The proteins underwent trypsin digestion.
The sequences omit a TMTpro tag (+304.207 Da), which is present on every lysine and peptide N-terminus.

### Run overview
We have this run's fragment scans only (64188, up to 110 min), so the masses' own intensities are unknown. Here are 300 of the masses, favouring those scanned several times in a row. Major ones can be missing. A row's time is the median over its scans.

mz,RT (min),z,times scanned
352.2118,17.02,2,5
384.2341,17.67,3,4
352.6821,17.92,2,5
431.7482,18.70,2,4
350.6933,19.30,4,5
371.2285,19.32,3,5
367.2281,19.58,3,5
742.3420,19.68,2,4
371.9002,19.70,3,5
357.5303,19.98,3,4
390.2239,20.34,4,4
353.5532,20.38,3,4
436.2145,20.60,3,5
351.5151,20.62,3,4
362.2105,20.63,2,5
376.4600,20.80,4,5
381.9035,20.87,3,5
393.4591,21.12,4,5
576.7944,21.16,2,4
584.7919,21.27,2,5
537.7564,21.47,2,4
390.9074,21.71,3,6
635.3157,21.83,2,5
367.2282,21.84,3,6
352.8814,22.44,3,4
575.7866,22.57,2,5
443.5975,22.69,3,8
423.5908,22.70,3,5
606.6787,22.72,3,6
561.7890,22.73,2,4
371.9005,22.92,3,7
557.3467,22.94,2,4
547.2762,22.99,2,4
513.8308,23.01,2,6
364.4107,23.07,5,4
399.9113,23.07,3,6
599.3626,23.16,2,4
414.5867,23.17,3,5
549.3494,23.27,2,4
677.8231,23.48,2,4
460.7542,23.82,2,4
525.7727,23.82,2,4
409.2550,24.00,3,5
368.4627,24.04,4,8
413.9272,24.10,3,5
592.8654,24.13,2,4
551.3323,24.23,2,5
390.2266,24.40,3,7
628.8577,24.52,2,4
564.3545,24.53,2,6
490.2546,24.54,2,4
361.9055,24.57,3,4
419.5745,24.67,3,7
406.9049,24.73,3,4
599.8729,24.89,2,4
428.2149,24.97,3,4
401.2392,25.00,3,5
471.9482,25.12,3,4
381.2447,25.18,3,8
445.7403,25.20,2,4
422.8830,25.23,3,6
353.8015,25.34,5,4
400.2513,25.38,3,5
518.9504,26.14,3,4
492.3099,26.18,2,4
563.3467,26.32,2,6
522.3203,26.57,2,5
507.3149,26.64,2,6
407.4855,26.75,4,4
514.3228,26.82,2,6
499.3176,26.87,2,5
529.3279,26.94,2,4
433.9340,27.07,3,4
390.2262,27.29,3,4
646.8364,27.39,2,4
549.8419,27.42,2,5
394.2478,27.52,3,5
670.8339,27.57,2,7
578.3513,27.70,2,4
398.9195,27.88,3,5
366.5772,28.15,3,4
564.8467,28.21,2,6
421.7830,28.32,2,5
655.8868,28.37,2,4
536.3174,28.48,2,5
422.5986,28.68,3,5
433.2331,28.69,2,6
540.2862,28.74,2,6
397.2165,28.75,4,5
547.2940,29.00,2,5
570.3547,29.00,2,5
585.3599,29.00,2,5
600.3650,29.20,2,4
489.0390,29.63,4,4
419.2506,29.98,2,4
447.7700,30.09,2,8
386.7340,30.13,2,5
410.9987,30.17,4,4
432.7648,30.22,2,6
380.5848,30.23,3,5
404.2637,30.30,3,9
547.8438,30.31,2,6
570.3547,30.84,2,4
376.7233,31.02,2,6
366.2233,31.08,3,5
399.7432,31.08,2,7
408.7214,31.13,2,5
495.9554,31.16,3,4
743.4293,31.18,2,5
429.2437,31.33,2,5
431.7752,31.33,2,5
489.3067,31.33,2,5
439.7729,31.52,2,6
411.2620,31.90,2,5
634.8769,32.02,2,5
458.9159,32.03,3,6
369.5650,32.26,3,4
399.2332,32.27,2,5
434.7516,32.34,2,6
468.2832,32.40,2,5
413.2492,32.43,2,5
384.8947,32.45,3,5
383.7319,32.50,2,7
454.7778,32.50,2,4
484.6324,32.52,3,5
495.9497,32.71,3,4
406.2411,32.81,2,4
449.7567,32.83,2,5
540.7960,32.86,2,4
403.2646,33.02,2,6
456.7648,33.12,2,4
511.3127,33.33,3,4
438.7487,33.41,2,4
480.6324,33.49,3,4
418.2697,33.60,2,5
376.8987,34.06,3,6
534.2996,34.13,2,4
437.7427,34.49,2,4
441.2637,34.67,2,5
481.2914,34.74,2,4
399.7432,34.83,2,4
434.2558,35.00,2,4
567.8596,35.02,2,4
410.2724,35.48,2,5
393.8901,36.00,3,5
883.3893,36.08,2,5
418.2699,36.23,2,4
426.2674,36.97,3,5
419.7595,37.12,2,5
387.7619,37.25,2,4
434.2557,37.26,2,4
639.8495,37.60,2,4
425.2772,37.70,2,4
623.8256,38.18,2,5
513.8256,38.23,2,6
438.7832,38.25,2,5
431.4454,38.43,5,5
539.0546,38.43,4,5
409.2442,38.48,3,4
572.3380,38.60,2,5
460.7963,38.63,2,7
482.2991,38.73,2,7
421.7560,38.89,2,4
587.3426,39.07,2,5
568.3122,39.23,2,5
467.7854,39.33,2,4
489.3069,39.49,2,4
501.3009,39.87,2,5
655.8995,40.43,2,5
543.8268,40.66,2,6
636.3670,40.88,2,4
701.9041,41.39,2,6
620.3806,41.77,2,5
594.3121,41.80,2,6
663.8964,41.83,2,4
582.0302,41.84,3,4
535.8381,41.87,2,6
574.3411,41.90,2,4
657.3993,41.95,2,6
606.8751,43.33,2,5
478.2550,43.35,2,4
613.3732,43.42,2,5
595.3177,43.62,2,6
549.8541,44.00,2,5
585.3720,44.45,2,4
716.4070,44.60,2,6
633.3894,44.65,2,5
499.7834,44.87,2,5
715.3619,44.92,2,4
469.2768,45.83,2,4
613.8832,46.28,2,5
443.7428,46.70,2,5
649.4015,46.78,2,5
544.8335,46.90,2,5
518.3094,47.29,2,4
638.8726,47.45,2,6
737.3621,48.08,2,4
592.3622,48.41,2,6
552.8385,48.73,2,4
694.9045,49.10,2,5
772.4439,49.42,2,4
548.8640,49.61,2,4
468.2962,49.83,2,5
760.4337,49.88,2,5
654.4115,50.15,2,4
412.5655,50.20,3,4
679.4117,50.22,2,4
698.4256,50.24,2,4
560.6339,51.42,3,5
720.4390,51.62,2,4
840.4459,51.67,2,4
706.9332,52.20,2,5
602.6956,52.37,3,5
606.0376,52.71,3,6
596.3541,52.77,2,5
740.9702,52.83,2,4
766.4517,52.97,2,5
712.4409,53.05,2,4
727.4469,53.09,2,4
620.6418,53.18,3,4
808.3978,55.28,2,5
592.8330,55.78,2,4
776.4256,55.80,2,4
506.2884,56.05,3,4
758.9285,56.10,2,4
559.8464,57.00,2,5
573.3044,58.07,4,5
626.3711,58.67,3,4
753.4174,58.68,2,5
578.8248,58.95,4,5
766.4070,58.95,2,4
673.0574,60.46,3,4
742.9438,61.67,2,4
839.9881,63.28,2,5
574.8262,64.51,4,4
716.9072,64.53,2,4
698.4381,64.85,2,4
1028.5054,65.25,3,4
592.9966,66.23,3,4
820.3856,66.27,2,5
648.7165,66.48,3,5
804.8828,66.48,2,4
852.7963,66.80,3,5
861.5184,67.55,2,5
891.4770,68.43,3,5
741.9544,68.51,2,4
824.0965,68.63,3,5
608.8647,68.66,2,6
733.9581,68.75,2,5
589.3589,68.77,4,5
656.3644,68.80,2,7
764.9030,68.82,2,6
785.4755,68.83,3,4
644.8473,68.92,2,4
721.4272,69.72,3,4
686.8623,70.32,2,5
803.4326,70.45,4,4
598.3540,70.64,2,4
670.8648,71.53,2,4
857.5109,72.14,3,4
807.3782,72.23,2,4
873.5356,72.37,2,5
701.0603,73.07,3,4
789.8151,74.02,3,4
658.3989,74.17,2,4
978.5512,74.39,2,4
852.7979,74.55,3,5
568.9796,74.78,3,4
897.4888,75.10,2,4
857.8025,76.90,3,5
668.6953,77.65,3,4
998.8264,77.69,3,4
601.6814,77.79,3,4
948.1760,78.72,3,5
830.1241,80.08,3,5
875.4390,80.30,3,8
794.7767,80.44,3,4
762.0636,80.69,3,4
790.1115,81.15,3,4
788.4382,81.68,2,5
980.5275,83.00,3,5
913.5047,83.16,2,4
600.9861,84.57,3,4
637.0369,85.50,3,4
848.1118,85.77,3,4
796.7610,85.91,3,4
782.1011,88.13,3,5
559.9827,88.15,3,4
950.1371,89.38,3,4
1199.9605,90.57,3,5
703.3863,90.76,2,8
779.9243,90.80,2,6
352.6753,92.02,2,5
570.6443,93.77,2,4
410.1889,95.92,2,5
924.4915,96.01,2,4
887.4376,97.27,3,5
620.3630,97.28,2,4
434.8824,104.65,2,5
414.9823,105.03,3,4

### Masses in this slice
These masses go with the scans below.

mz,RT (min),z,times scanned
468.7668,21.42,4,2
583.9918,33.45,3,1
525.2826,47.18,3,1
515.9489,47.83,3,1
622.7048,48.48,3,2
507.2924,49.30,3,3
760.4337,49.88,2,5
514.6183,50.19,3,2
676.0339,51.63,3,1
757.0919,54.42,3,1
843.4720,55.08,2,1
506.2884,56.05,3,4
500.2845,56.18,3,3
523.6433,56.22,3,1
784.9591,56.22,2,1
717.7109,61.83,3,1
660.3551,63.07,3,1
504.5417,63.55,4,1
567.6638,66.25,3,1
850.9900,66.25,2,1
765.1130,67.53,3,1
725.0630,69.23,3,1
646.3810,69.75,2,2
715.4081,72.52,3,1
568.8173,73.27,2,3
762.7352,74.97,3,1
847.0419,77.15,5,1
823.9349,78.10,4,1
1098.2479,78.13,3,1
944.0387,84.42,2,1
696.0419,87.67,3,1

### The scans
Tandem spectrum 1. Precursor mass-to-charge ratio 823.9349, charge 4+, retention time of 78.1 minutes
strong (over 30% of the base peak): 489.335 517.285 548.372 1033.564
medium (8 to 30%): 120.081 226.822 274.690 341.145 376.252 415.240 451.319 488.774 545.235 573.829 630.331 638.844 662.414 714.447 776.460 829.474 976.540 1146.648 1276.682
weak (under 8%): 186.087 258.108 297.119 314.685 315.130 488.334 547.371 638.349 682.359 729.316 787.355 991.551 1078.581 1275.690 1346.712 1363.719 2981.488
Best hit: AIPQDFGIEAGVEGQLSPTSSQNNPK (almost certain, 99%)
Annotated peaks: 120.081 is Imm-F, 186.087 is int GQ, 258.108 is int EAG, 274.690 is y2²⁺, 297.119 is int EGQ-H2O, 315.130 is int EGQ, 341.145 is int PQD, 376.252 is b1, 451.319 is y1, 489.335 is b2, 545.235 is int PQDFG, 548.372 is y2, 630.331 is y9-NH3²⁺, 638.844 is y9²⁺, 662.414 is y3, 682.359 is y10²⁺, 714.447 is b4, 776.460 is y4, 829.474 is b5, 976.540 is b6, 991.551 is y6, 1033.564 is b7, 1078.581 is y7, 1146.648 is b8, 1275.690 is b9, 1276.682 is y9, 1363.719 is y10

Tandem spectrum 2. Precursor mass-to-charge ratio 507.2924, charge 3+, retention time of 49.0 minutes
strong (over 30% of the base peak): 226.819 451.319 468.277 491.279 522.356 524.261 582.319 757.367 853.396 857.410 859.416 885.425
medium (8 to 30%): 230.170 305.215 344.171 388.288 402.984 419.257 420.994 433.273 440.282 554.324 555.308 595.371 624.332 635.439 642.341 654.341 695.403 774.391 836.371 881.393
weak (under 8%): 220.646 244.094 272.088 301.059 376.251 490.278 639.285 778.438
Best hit: YSSDQLAK (almost certain, 99%)
Annotated peaks: 244.094 is int DQ, 305.215 is tag ion, 440.282 is a1, 451.319 is y1, 468.277 is b1, 522.356 is y2, 555.308 is b2, 624.332 is b3-H2O, 635.439 is y3, 642.341 is b3, 757.367 is b4, 885.425 is b5

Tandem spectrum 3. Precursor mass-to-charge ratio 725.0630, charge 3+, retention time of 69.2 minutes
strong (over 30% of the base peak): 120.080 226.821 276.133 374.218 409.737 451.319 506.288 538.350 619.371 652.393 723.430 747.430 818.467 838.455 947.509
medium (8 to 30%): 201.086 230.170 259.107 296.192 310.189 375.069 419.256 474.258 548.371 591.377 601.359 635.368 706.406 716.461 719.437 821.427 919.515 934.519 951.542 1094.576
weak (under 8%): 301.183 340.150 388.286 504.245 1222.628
Best hit: NSLQAEFQLDANSK (almost certain, 99%)
Annotated peaks: 120.080 is Imm-F, 201.086 is int AE, 276.133 is int FQ, 419.256 is b1, 451.319 is y1, 504.245 is int FQLD, 506.288 is b2, 538.350 is y2, 591.377 is a3, 601.359 is b3-H2O, 619.371 is b3, 635.368 is y3-NH3, 652.393 is y3, 706.406 is y4-NH3, 719.437 is a4, 723.430 is y4, 747.430 is b4, 818.467 is b5, 821.427 is y5-NH3, 838.455 is y5, 919.515 is a6, 934.519 is y6-NH3, 947.509 is b6, 951.542 is y6, 1094.576 is b7, 1222.628 is b8

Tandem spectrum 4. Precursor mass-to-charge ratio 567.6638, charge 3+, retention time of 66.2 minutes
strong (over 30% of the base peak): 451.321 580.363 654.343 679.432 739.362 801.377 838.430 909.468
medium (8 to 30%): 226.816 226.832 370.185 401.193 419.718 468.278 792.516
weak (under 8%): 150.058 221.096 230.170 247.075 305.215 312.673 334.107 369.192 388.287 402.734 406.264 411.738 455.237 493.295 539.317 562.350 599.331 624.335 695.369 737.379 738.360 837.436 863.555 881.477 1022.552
Best hit: TSMDVAIVEK (almost certain, 99%)
Annotated peaks: 247.075 is int MD, 305.215 is tag ion, 334.107 is int SMD, 406.264 is b1, 451.321 is y1, 493.295 is b2, 562.350 is y2-H2O, 580.363 is y2, 624.335 is b3, 679.432 is y3, 739.362 is b4, 792.516 is y4, 838.430 is b5, 863.555 is y5, 881.477 is a6, 909.468 is b6, 1022.552 is b7

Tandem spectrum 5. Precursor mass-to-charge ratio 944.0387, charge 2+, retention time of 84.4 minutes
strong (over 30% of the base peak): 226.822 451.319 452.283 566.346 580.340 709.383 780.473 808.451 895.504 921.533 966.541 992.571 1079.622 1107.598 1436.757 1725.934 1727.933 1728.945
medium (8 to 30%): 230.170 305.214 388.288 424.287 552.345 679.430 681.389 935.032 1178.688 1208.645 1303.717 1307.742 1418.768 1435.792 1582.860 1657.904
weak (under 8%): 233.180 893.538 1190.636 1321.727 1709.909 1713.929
Best hit: FQEVIADTIDK (almost certain, 99%)
Annotated peaks: 305.214 is tag ion, 424.287 is a1, 451.319 is y1, 452.283 is b1, 552.345 is a2, 566.346 is y2, 580.340 is b2, 679.430 is y3, 681.389 is a3, 709.383 is b3, 780.473 is y4, 808.451 is b4, 893.538 is a5, 895.504 is y5, 921.533 is b5, 935.032 is p-H2O²⁺, 966.541 is y6, 992.571 is b6, 1079.622 is y7, 1107.598 is b7, 1178.688 is y8, 1190.636 is b8-H2O, 1208.645 is b8, 1303.717 is b9-H2O, 1307.742 is y9, 1321.727 is b9, 1435.792 is y10, 1436.757 is b10

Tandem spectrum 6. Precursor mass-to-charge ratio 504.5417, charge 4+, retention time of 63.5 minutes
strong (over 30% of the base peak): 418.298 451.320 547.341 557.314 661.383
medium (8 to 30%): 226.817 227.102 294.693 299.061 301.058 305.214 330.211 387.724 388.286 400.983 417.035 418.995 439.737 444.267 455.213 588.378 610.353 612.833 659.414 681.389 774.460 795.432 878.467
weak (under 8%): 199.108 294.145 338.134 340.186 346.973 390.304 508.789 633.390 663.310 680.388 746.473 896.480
Best hit: LENIQPELDAHK (almost certain, 99%)
Annotated peaks: 199.108 is int PE-CO, 227.102 is int PE, 294.693 is y2²⁺, 305.214 is tag ion, 330.211 is y3²⁺, 340.186 is int PEL, 387.724 is y4²⁺, 390.304 is a1, 418.298 is b1, 444.267 is y5²⁺, 451.320 is y1, 455.213 is int PELD, 508.789 is y6²⁺, 547.341 is b2, 557.314 is y7²⁺, 588.378 is y2, 612.833 is y8-NH3²⁺, 633.390 is a3, 659.414 is y3, 661.383 is b3, 663.310 is int PELDAH, 746.473 is a4, 774.460 is b4

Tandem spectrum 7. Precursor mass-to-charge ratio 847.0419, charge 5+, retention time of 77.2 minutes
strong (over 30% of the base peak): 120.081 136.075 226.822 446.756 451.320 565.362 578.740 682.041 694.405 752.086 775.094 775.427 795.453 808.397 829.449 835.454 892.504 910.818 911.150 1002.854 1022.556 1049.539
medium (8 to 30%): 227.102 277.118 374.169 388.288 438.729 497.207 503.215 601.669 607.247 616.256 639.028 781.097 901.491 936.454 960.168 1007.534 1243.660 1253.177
Best hit: HYAEALNEHKLEPISYPEFEFADPTENK (almost certain, 99%)
Annotated peaks: 120.081 is Imm-F, 136.075 is Imm-Y, 227.102 is int EP, 277.118 is int EF, 374.169 is int PEF, 438.729 is b5²⁺, 446.756 is y5²⁺, 451.320 is y1, 503.215 is int PEFE, 565.362 is y2, 639.028 is b11³⁺, 682.041 is b12³⁺, 694.405 is y3, 752.086 is b14³⁺, 781.097 is b15³⁺, 795.453 is y4, 835.454 is b16³⁺, 892.504 is y5, 901.491 is b10²⁺, 910.818 is b18³⁺, 911.150 is b18³⁺ M+1, 1002.854 is b20³⁺, 1007.534 is y6, 1022.556 is b12²⁺, 1243.660 is b16-H2O²⁺

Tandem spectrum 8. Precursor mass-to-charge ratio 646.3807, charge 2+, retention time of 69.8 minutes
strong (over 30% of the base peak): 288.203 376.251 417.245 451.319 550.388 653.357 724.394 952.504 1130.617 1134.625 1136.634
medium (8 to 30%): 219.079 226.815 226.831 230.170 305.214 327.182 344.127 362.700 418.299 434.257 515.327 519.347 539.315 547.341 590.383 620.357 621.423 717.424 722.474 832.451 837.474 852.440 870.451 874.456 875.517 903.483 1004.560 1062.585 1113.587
Best hit: LTALGDELR (highly likely, 90%)
Annotated peaks: 288.203 is y2, 305.214 is tag ion, 417.245 is y3, 418.299 is b1, 519.347 is b2, 590.383 is b3, 874.456 is y8, 875.517 is b6, 1004.560 is b7
Another precursor seems to contribute: AYNALDMETAVK/3 at m/z 645.36, with 451.319 is y1, 539.315 is b2, 550.388 is y2, 621.423 is y3, 653.357 is b3, 722.474 is y4, 724.394 is b4, 837.474 is b5, 952.504 is b6

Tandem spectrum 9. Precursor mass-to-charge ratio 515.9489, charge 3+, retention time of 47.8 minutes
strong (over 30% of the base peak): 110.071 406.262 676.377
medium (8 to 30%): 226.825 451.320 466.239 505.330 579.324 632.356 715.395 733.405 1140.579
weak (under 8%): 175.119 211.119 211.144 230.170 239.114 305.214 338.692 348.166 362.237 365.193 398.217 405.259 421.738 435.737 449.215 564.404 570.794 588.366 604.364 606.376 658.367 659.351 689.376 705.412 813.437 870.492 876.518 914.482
Best hit: TPETHPLTW[Trp->Kynurenin]R (highly likely, 90%)
Annotated peaks: 110.071 is Imm-H, 175.119 is y1, 211.119 is int TH-CO, 211.144 is int PL, 239.114 is int TH, 305.214 is tag ion, 338.692 is y5²⁺, 348.166 is y2-NH3, 365.193 is y2, 398.217 is y6-H2O²⁺, 406.262 is b1, 435.737 is b5²⁺, 449.215 is y3-NH3, 466.239 is y3, 570.794 is y9²⁺, 579.324 is y4, 604.364 is a3, 632.356 is b3, 658.367 is y5-H2O, 659.351 is y5-NH3, 676.377 is y5, 705.412 is a4, 715.395 is b4-H2O, 733.405 is b4, 813.437 is y6, 914.482 is y7, 1140.579 is y9

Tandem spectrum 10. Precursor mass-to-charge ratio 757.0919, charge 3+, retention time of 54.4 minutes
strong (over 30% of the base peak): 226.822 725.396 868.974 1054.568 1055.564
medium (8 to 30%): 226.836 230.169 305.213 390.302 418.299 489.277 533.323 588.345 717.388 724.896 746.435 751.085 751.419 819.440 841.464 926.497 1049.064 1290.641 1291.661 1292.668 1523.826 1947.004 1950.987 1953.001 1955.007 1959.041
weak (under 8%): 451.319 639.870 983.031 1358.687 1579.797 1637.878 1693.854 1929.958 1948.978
Best hit: IDVNGTSKEEVASGVR (almost certain, 99%)
Annotated peaks: 305.213 is tag ion, 390.302 is a1, 418.299 is b1, 489.277 is y5, 533.323 is b2, 588.345 is y6, 639.870 is y9²⁺, 717.388 is y7, 725.396 is y11-NH3²⁺, 746.435 is b4, 751.085 is p-H2O³⁺, 751.419 is p-NH3³⁺, 819.440 is y13²⁺, 841.464 is b10²⁺, 868.974 is y14²⁺, 926.497 is y15²⁺, 1523.826 is y12, 1637.878 is y13

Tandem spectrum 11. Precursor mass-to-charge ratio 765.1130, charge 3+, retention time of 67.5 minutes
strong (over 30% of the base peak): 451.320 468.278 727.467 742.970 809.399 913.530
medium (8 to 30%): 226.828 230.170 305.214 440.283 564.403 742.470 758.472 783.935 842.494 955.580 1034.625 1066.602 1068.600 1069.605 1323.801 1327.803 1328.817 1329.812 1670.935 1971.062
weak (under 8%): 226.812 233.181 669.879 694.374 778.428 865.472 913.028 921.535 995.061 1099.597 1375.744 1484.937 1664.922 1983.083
Best hit: YPEDPKLDYIK (almost certain, 99%)
Annotated peaks: 305.214 is tag ion, 440.283 is a1, 451.320 is y1, 468.278 is b1, 564.403 is y2, 669.879 is b6²⁺, 694.374 is b3, 727.467 is y3, 742.970 is y7²⁺, 758.472 is int DPKL, 783.935 is b8²⁺, 809.399 is b4, 842.494 is y4, 865.472 is b9²⁺, 913.530 is y10²⁺, 921.535 is int PKLDY, 955.580 is y5, 1034.625 is int PKLDYI, 1484.937 is y7

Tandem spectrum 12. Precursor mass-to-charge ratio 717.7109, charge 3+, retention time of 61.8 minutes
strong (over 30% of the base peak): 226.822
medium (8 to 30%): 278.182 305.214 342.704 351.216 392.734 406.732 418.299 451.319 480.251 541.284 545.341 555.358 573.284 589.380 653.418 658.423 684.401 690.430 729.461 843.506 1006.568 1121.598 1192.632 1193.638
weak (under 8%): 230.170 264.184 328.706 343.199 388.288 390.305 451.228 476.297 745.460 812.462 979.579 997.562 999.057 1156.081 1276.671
Best hit: LHEQM[Oxidation]ADYNALGITVR (almost certain, 99%)
Annotated peaks: 278.182 is b2²⁺, 305.214 is tag ion, 342.704 is b3²⁺, 390.305 is a1, 406.732 is b4²⁺, 418.299 is b1, 480.251 is b5²⁺, 545.341 is y5, 555.358 is b2, 573.284 is b7²⁺, 658.423 is y6, 684.401 is b3, 729.461 is y7, 812.462 is b4, 843.506 is y8, 1006.568 is y9, 1121.598 is y10, 1192.632 is y11, 1193.638 is y11 M+1

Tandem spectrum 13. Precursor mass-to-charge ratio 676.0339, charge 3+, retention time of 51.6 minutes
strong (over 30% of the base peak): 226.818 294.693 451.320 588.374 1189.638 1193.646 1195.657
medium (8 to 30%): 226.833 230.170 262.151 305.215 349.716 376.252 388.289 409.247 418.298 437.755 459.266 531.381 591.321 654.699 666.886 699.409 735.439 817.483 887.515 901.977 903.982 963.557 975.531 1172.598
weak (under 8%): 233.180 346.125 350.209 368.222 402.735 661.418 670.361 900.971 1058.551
Best hit: LLGM[Oxidation]SEEETQHK (highly likely, 90%)
Annotated peaks: 294.693 is y2²⁺, 305.215 is tag ion, 346.125 is int SEE, 350.209 is y3-NH3²⁺, 409.247 is y4²⁺, 418.298 is b1, 451.320 is y1, 531.381 is b2, 588.374 is y2, 654.699 is p-CH4SO³⁺, 670.361 is p-NH3³⁺, 699.409 is y3-NH3, 735.439 is b4, 817.483 is y4, 887.515 is b6-CH4SO, 1058.551 is y6-NH3

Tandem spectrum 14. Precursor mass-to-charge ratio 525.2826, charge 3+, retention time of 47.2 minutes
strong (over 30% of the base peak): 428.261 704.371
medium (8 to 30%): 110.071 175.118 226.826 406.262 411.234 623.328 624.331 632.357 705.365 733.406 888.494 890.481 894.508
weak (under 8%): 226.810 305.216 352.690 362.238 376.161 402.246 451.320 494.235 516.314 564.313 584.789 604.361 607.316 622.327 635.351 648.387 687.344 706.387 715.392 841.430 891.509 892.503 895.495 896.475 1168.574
Relative to scan 9, the neutral mass is about 28.00 Da heavier. Recurring here: that scan's b1, b3, b4 and y1. Shifted by that mass, divided by the ion's charge: scan 9's y3 to 494.235, y4 to 607.316, y5 to 704.371, y5²⁺ to 352.690, y6 to 841.430.
Best hit: TPETHPLTW[Dioxidation]R (highly likely, 90%)
Annotated peaks: 110.071 is Imm-H, 175.118 is y1, 305.216 is tag ion, 352.690 is y5²⁺, 376.161 is y2-NH3, 406.262 is b1, 494.235 is y3, 584.789 is y9²⁺, 604.361 is a3, 607.316 is y4, 632.357 is b3, 687.344 is y5-NH3, 704.371 is y5, 715.392 is b4-H2O, 733.406 is b4, 841.430 is y6, 1168.574 is y9

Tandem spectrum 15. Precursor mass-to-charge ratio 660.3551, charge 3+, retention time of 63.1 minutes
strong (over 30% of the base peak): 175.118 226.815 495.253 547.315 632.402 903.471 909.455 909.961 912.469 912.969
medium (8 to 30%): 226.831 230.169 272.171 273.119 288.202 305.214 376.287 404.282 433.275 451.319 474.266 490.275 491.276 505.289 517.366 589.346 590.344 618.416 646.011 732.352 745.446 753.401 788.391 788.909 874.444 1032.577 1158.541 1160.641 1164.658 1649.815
Best hit: VITWGETREEAIDR (almost certain, 99%)
Annotated peaks: 175.118 is y1, 273.119 is y2-NH3, 305.214 is tag ion, 376.287 is a1, 404.282 is b1, 474.266 is y4, 495.253 is y8²⁺, 517.366 is b2, 618.416 is b3, 732.352 is y6, 753.401 is b10²⁺, 788.391 is y13²⁺, 1158.541 is y10-NH3

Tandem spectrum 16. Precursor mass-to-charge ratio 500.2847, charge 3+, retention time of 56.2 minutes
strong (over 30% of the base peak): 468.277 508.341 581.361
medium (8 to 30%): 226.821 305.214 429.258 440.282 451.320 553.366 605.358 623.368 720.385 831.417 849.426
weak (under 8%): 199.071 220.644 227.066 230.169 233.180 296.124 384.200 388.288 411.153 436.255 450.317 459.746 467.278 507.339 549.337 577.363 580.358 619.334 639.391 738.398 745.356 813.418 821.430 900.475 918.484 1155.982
Best hit: YLPTDN[Ammonia-loss]GK (more likely than not, 75%) or anything else (less likely, 25%)
Annotated peaks: 305.214 is tag ion, 411.153 is int PTDN[Ammonia-loss], 440.282 is a1, 451.320 is y1, 459.746 is y6²⁺, 468.277 is b1, 508.341 is y2, 553.366 is a2, 581.361 is b2, 605.358 is y3, 720.385 is y4, 821.430 is y5, 900.475 is y6-H2O, 918.484 is y6

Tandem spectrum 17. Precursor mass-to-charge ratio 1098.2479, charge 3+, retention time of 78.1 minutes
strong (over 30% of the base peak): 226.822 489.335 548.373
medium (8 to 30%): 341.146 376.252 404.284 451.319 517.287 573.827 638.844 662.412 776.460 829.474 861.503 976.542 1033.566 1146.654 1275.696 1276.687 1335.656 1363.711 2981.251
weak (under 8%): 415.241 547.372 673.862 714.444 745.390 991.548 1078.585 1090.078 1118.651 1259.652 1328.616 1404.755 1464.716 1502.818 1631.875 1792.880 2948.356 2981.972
Same neutral mass as scan 1, at another charge and at about the same time. Recurring here: that scan's y2, y3, y4, y6, y7, y9, y9²⁺ and y10.
Best hit: AIPQDFGIEAGVEGQLSPTSSQNNPK (almost certain, 99%)
Annotated peaks: 341.146 is int PQD, 376.252 is b1, 451.319 is y1, 489.335 is b2, 548.373 is y2, 638.844 is y9²⁺, 662.412 is y3, 714.444 is b4, 776.460 is y4, 829.474 is b5, 976.542 is b6, 991.548 is y6, 1033.566 is b7, 1078.585 is y7, 1118.651 is a8, 1146.654 is b8, 1259.652 is y9-NH3, 1275.696 is b9, 1276.687 is y9, 1363.711 is y10, 1502.818 is b12, 1631.875 is b13

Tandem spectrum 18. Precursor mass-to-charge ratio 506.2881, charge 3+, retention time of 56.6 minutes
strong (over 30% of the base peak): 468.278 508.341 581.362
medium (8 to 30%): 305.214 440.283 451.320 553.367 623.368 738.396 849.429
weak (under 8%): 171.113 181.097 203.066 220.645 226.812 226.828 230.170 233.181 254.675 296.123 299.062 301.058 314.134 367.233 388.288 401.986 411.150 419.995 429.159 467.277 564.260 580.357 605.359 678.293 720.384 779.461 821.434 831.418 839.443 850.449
Best hit: YLPTDN[Deamidated]GK (almost certain, 99%)
Annotated peaks: 254.675 is y2²⁺, 296.123 is int PTD-H2O, 305.214 is tag ion, 314.134 is int PTD, 429.159 is int PTDN[Deamidated], 440.283 is a1, 451.320 is y1, 468.278 is b1, 508.341 is y2, 553.367 is a2, 581.362 is b2, 605.359 is y3-H2O, 623.368 is y3, 720.384 is y4-H2O, 738.396 is y4, 779.461 is b4, 821.434 is y5-H2O, 839.443 is y5

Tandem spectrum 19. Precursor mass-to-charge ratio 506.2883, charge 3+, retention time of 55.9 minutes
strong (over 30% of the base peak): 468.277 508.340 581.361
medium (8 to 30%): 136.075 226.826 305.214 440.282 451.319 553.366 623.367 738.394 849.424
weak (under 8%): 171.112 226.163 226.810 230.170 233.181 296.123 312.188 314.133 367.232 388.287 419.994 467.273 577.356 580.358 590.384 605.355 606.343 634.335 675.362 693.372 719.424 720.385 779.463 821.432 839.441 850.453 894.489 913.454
The same precursor as scan 18. Recurring here: that scan's b1, b2, b4, y1, y2, y3, y4 and y5.
Best hit: YLPTDN[Deamidated]GK (almost certain, 99%)
Annotated peaks: 136.075 is Imm-Y, 226.163 is y1²⁺, 296.123 is int PTD-H2O, 305.214 is tag ion, 312.188 is y3²⁺, 314.133 is int PTD, 440.282 is a1, 451.319 is y1, 468.277 is b1, 508.340 is y2, 553.366 is a2, 581.361 is b2, 605.355 is y3-H2O, 606.343 is y3-NH3, 623.367 is y3, 720.385 is y4-H2O, 738.394 is y4, 779.463 is b4, 821.432 is y5-H2O, 839.441 is y5, 894.489 is b5

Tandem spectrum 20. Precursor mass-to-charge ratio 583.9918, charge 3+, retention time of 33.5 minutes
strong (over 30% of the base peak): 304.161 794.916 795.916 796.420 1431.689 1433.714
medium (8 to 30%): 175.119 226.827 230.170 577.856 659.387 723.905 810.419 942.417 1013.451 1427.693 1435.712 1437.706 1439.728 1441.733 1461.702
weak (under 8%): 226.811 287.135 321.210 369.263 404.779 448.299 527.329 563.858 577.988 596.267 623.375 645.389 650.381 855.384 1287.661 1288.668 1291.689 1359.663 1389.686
Best hit: KASTGTYEER (almost certain, 99%)
Annotated peaks: 175.119 is y1, 287.135 is y2-NH3, 304.161 is y2, 369.263 is b1²⁺, 404.779 is b2²⁺, 448.299 is b3²⁺, 527.329 is b5²⁺, 577.856 is b6²⁺, 577.988 is p-H2O³⁺, 596.267 is y4, 650.381 is b7-H2O²⁺, 659.387 is b7²⁺, 723.905 is b8²⁺, 855.384 is y7, 942.417 is y8, 1013.451 is y9

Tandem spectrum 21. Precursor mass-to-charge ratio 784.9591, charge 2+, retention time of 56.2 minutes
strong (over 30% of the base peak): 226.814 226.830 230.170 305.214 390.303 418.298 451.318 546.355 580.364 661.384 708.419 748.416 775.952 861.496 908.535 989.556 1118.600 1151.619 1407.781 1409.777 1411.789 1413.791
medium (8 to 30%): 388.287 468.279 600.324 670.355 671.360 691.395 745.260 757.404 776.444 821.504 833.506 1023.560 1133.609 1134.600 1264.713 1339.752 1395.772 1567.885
Best hit: LQDSLQEK (almost certain, 99%)
Annotated peaks: 305.214 is tag ion, 390.303 is a1, 418.298 is b1, 451.318 is y1, 546.355 is b2, 580.364 is y2, 661.384 is b3, 691.395 is y3-NH3, 708.419 is y3, 748.416 is b4, 775.952 is p-H2O²⁺, 776.444 is p-NH3²⁺, 821.504 is y4, 833.506 is a5, 861.496 is b5, 908.535 is y5, 989.556 is b6, 1023.560 is y6, 1118.600 is b7, 1133.609 is y7-H2O, 1134.600 is y7-NH3, 1151.619 is y7

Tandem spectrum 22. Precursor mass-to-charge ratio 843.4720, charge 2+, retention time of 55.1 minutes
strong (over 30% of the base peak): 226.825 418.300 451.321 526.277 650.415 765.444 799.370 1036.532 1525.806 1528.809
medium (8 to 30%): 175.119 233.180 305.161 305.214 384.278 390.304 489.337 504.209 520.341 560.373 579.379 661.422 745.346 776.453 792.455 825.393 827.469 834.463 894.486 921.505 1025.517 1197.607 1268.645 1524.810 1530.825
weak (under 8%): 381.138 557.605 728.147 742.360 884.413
Best hit: IAATMEN[Deamidated]AQK (almost certain, 99%)
Annotated peaks: 305.214 is tag ion, 390.304 is a1, 418.300 is b1, 451.321 is y1, 489.337 is b2, 560.373 is b3, 579.379 is y2, 650.415 is y3, 661.422 is b4, 765.444 is y4, 792.455 is b5, 834.463 is p-H2O²⁺, 894.486 is y5, 921.505 is b6, 1036.532 is b7, 1197.607 is y8, 1268.645 is y9

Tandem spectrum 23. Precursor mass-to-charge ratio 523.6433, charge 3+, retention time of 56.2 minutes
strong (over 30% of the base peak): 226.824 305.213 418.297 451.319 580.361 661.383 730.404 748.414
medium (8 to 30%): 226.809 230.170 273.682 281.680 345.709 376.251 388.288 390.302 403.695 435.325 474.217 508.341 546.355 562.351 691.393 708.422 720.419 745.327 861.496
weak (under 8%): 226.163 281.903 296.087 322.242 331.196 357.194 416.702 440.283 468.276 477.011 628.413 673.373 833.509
Same neutral mass as scan 21, at another charge and at about the same time. The peaks in common include scan 21's b1, b2, b3, b4, b5, y1, y2 and y3.
Best hit: LQDSLQEK (almost certain, 99%)
Annotated peaks: 226.163 is y1²⁺, 281.680 is y2-H2O²⁺, 305.213 is tag ion, 345.709 is y3-H2O²⁺, 390.302 is a1, 418.297 is b1, 451.319 is y1, 546.355 is b2, 562.351 is y2-H2O, 580.361 is y2, 661.383 is b3, 691.393 is y3-NH3, 708.422 is y3, 720.419 is a4, 730.404 is b4-H2O, 748.414 is b4, 833.509 is a5, 861.496 is b5

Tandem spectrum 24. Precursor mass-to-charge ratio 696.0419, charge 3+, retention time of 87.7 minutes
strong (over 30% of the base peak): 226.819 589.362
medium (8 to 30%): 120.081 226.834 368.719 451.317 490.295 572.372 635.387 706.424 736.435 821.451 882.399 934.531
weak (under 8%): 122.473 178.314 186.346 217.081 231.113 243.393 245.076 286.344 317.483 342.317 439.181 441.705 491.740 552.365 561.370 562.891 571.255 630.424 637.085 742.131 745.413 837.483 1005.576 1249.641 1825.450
Best hit: AGGVFTDEAIDAYIALR (almost certain, 99%)
Annotated peaks: 120.081 is Imm-F, 490.295 is b3, 561.370 is a4, 589.362 is b4, 635.387 is y5, 706.424 is y6, 736.435 is b5, 821.451 is y7, 837.483 is b6, 934.531 is y8, 1005.576 is y9, 1249.641 is y11

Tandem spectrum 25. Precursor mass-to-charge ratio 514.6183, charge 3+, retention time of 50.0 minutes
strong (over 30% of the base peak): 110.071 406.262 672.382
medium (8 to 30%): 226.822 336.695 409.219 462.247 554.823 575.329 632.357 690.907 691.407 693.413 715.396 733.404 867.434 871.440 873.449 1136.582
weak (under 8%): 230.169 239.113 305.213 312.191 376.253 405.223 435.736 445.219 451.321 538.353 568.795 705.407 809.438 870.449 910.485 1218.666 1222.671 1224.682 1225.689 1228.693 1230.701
Relative to scan 9, the neutral mass is about 3.99 Da lighter. The peaks in common include that scan's b1, b3, b4 and b5²⁺. Moved by the same mass, divided by the ion's charge: that scan's y3 to 462.247, y4 to 575.329, y5 to 672.382, y5²⁺ to 336.695, y6 to 809.438.
Best hit: TPETHPLTWR (almost certain, 99%)
Annotated peaks: 110.071 is Imm-H, 239.113 is int TH, 305.213 is tag ion, 312.191 is int PLT, 336.695 is y5²⁺, 405.223 is y6²⁺, 406.262 is b1, 435.736 is b5²⁺, 445.219 is y3-NH3, 462.247 is y3, 568.795 is y9²⁺, 575.329 is y4, 632.357 is b3, 672.382 is y5, 705.407 is a4, 715.396 is b4-H2O, 733.404 is b4, 809.438 is y6, 910.485 is y7, 1136.582 is y9

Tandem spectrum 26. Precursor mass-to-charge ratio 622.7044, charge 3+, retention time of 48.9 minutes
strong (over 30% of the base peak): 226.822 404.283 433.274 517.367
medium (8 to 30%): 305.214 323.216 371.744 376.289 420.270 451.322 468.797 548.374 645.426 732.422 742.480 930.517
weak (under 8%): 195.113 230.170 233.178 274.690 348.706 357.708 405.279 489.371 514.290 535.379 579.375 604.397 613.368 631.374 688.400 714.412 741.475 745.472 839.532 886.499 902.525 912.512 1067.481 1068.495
Best hit: QPTTPTPPPPPK (almost certain, 99%)
Annotated peaks: 195.113 is int PP, 274.690 is y2²⁺, 305.214 is tag ion, 323.216 is y3²⁺, 371.744 is y4²⁺, 405.279 is a1, 420.270 is y5²⁺, 433.274 is b1, 451.322 is y1, 468.797 is y6²⁺, 548.374 is y2, 613.368 is b3-H2O, 631.374 is b3, 645.426 is y3, 714.412 is b4-H2O, 732.422 is b4, 742.480 is y4, 839.532 is y5, 902.525 is a6, 912.512 is b6-H2O, 930.517 is b6

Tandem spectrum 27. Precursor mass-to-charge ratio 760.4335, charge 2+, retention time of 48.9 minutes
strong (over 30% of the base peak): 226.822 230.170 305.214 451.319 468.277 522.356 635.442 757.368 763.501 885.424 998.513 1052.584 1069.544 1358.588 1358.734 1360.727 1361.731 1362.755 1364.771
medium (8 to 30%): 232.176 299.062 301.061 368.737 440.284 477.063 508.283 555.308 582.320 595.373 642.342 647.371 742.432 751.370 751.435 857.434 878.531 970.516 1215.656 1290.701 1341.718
Same neutral mass as scan 2, in a different charge state and at about the same time. Shared peaks include that scan's b1, b2, b3, b4, b5, y1, y2 and y3.
Best hit: YSSDQLAK (almost certain, 99%)
Annotated peaks: 305.214 is tag ion, 440.284 is a1, 451.319 is y1, 468.277 is b1, 522.356 is y2, 555.308 is b2, 635.442 is y3, 642.342 is b3, 751.435 is p-H2O²⁺, 757.368 is b4, 763.501 is y4, 857.434 is a5, 878.531 is y5, 885.424 is b5, 970.516 is a6, 998.513 is b6, 1052.584 is y7, 1069.544 is b7

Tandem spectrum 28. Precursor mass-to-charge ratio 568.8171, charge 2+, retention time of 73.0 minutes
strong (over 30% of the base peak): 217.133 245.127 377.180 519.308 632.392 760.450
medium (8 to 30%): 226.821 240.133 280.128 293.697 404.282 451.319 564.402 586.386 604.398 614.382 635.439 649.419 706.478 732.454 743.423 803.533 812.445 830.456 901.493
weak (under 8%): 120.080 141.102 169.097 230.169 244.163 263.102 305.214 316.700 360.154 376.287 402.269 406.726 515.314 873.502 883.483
Best hit: VDLQPFN (highly likely, 95%)
Annotated peaks: 120.080 is Imm-F, 217.133 is int PF-CO, 245.127 is int PF, 263.102 is y2-NH3, 280.128 is y2, 305.214 is tag ion, 360.154 is y3-NH3, 376.287 is a1, 377.180 is y3, 404.282 is b1, 519.308 is b2, 604.398 is a3, 614.382 is b3-H2O, 632.392 is b3, 732.454 is a4, 743.423 is b4-NH3, 760.450 is b4

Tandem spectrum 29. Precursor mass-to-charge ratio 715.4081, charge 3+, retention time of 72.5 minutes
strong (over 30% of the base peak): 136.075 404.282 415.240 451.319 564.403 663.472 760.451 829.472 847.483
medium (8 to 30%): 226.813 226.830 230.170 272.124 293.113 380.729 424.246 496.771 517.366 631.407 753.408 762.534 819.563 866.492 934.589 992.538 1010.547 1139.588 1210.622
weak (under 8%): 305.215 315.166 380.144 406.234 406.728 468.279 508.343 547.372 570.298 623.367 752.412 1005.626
Best hit: VLNESYEAN[Deamidated]GVVLK (almost certain, 99%)
Annotated peaks: 136.075 is Imm-Y, 272.124 is int N[Deamidated]GV, 293.113 is int YE, 305.215 is tag ion, 380.144 is int ESY, 404.282 is b1, 451.319 is y1, 517.366 is b2, 547.372 is y2-NH3, 564.403 is y2, 631.407 is b3, 663.472 is y3, 760.451 is b4, 762.534 is y4, 819.563 is y5, 829.472 is b5-H2O, 847.483 is b5, 934.589 is y6, 992.538 is b6-H2O, 1005.626 is y7, 1010.547 is b6, 1139.588 is b7, 1210.622 is b8

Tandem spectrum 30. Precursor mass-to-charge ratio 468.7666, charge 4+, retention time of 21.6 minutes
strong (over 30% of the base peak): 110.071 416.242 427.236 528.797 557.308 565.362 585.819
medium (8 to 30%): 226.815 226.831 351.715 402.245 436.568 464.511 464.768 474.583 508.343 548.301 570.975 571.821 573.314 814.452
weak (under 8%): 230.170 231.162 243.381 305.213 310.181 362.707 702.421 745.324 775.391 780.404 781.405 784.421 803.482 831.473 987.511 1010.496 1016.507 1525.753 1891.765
Best hit: RQGGGAPQGGHGGK (almost certain, 99%)
Annotated peaks: 110.071 is Imm-H, 231.162 is b1²⁺, 305.213 is tag ion, 351.715 is y4²⁺, 416.242 is b6²⁺, 436.568 is b11³⁺, 464.511 is p-NH3⁴⁺, 464.768 is b7²⁺, 474.583 is b13³⁺, 508.343 is y2, 528.797 is b8²⁺, 548.301 is b9-H2O²⁺, 557.308 is b9²⁺, 565.362 is y3, 585.819 is b10²⁺, 702.421 is y4, 803.482 is a6, 814.452 is b6-NH3, 831.473 is b6

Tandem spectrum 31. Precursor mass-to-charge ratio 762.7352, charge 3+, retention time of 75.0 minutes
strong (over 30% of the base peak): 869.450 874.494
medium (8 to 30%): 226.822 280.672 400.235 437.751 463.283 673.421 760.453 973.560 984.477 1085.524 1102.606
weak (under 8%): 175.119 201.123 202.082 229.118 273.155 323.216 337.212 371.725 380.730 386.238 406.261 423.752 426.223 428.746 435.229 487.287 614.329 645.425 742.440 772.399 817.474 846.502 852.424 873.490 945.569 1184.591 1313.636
Best hit: TGPLSGGVEVTDPGTYYLR (almost certain, 99%)
Annotated peaks: 175.119 is y1, 201.123 is int LS, 202.082 is int SGG, 229.118 is int VE, 406.261 is b1, 426.223 is y7-H2O²⁺, 435.229 is y7²⁺, 463.283 is b2, 614.329 is y4, 645.425 is a4, 673.421 is b4, 742.440 is b5-H2O, 760.453 is b5, 772.399 is y6, 817.474 is b6, 846.502 is a7, 852.424 is y7-NH3, 869.450 is y7, 874.494 is b7, 945.569 is a8, 973.560 is b8, 984.477 is y8, 1085.524 is y9, 1102.606 is b9, 1184.591 is y10, 1313.636 is y11

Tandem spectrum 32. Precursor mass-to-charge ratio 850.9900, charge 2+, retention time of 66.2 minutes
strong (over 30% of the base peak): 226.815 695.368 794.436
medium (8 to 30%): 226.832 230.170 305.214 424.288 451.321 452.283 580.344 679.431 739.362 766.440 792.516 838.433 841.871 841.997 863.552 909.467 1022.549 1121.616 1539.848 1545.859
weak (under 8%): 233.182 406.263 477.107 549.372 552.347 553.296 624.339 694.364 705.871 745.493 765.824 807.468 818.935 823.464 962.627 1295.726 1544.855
Same neutral mass as scan 4, at another charge and at about the same time. Shared peaks include scan 4's b4, b5, b6, b7, y1, y3, y4 and y5.
Best hit: TSMDVAIVEK (almost certain, 99%)
Annotated peaks: 305.214 is tag ion, 406.263 is b1, 451.321 is y1, 624.339 is b3, 679.431 is y3, 739.362 is b4, 792.516 is y4, 838.433 is b5, 863.552 is y5, 909.467 is b6, 962.627 is y6, 1022.549 is b7, 1121.616 is b8, 1295.726 is y9

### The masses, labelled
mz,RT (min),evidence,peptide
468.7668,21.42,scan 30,RQGGGAPQGGHGGK
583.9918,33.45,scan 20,KASTGTYEER
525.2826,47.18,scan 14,TPETHPLTW[Dioxidation]R
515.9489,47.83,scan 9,TPETHPLTW[Trp->Kynurenin]R
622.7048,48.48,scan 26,QPTTPTPPPPPK
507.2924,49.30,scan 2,YSSDQLAK
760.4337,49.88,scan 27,YSSDQLAK
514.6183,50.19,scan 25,TPETHPLTWR
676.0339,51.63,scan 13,LLGM[Oxidation]SEEETQHK
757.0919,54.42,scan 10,IDVNGTSKEEVASGVR
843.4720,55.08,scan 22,IAATMEN[Deamidated]AQK
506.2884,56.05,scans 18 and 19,YLPTDN[Deamidated]GK
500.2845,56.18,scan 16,YLPTDN[Ammonia-loss]GK (uncertain)
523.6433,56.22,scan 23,LQDSLQEK
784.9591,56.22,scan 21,LQDSLQEK
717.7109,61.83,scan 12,LHEQM[Oxidation]ADYNALGITVR
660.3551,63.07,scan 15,VITWGETREEAIDR
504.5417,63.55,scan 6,LENIQPELDAHK
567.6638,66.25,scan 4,TSMDVAIVEK
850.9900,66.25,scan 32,TSMDVAIVEK
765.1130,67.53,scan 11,YPEDPKLDYIK
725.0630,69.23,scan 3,NSLQAEFQLDANSK
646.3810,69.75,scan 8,LTALGDELR
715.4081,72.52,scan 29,VLNESYEAN[Deamidated]GVVLK
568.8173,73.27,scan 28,VDLQPFN
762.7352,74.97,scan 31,TGPLSGGVEVTDPGTYYLR
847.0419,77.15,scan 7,HYAEALNEHKLEPISYPEFEFADPTENK
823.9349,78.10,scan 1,AIPQDFGIEAGVEGQLSPTSSQNNPK
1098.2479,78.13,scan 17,AIPQDFGIEAGVEGQLSPTSSQNNPK
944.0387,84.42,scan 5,FQEVIADTIDK
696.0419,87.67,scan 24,AGGVFTDEAIDAYIALR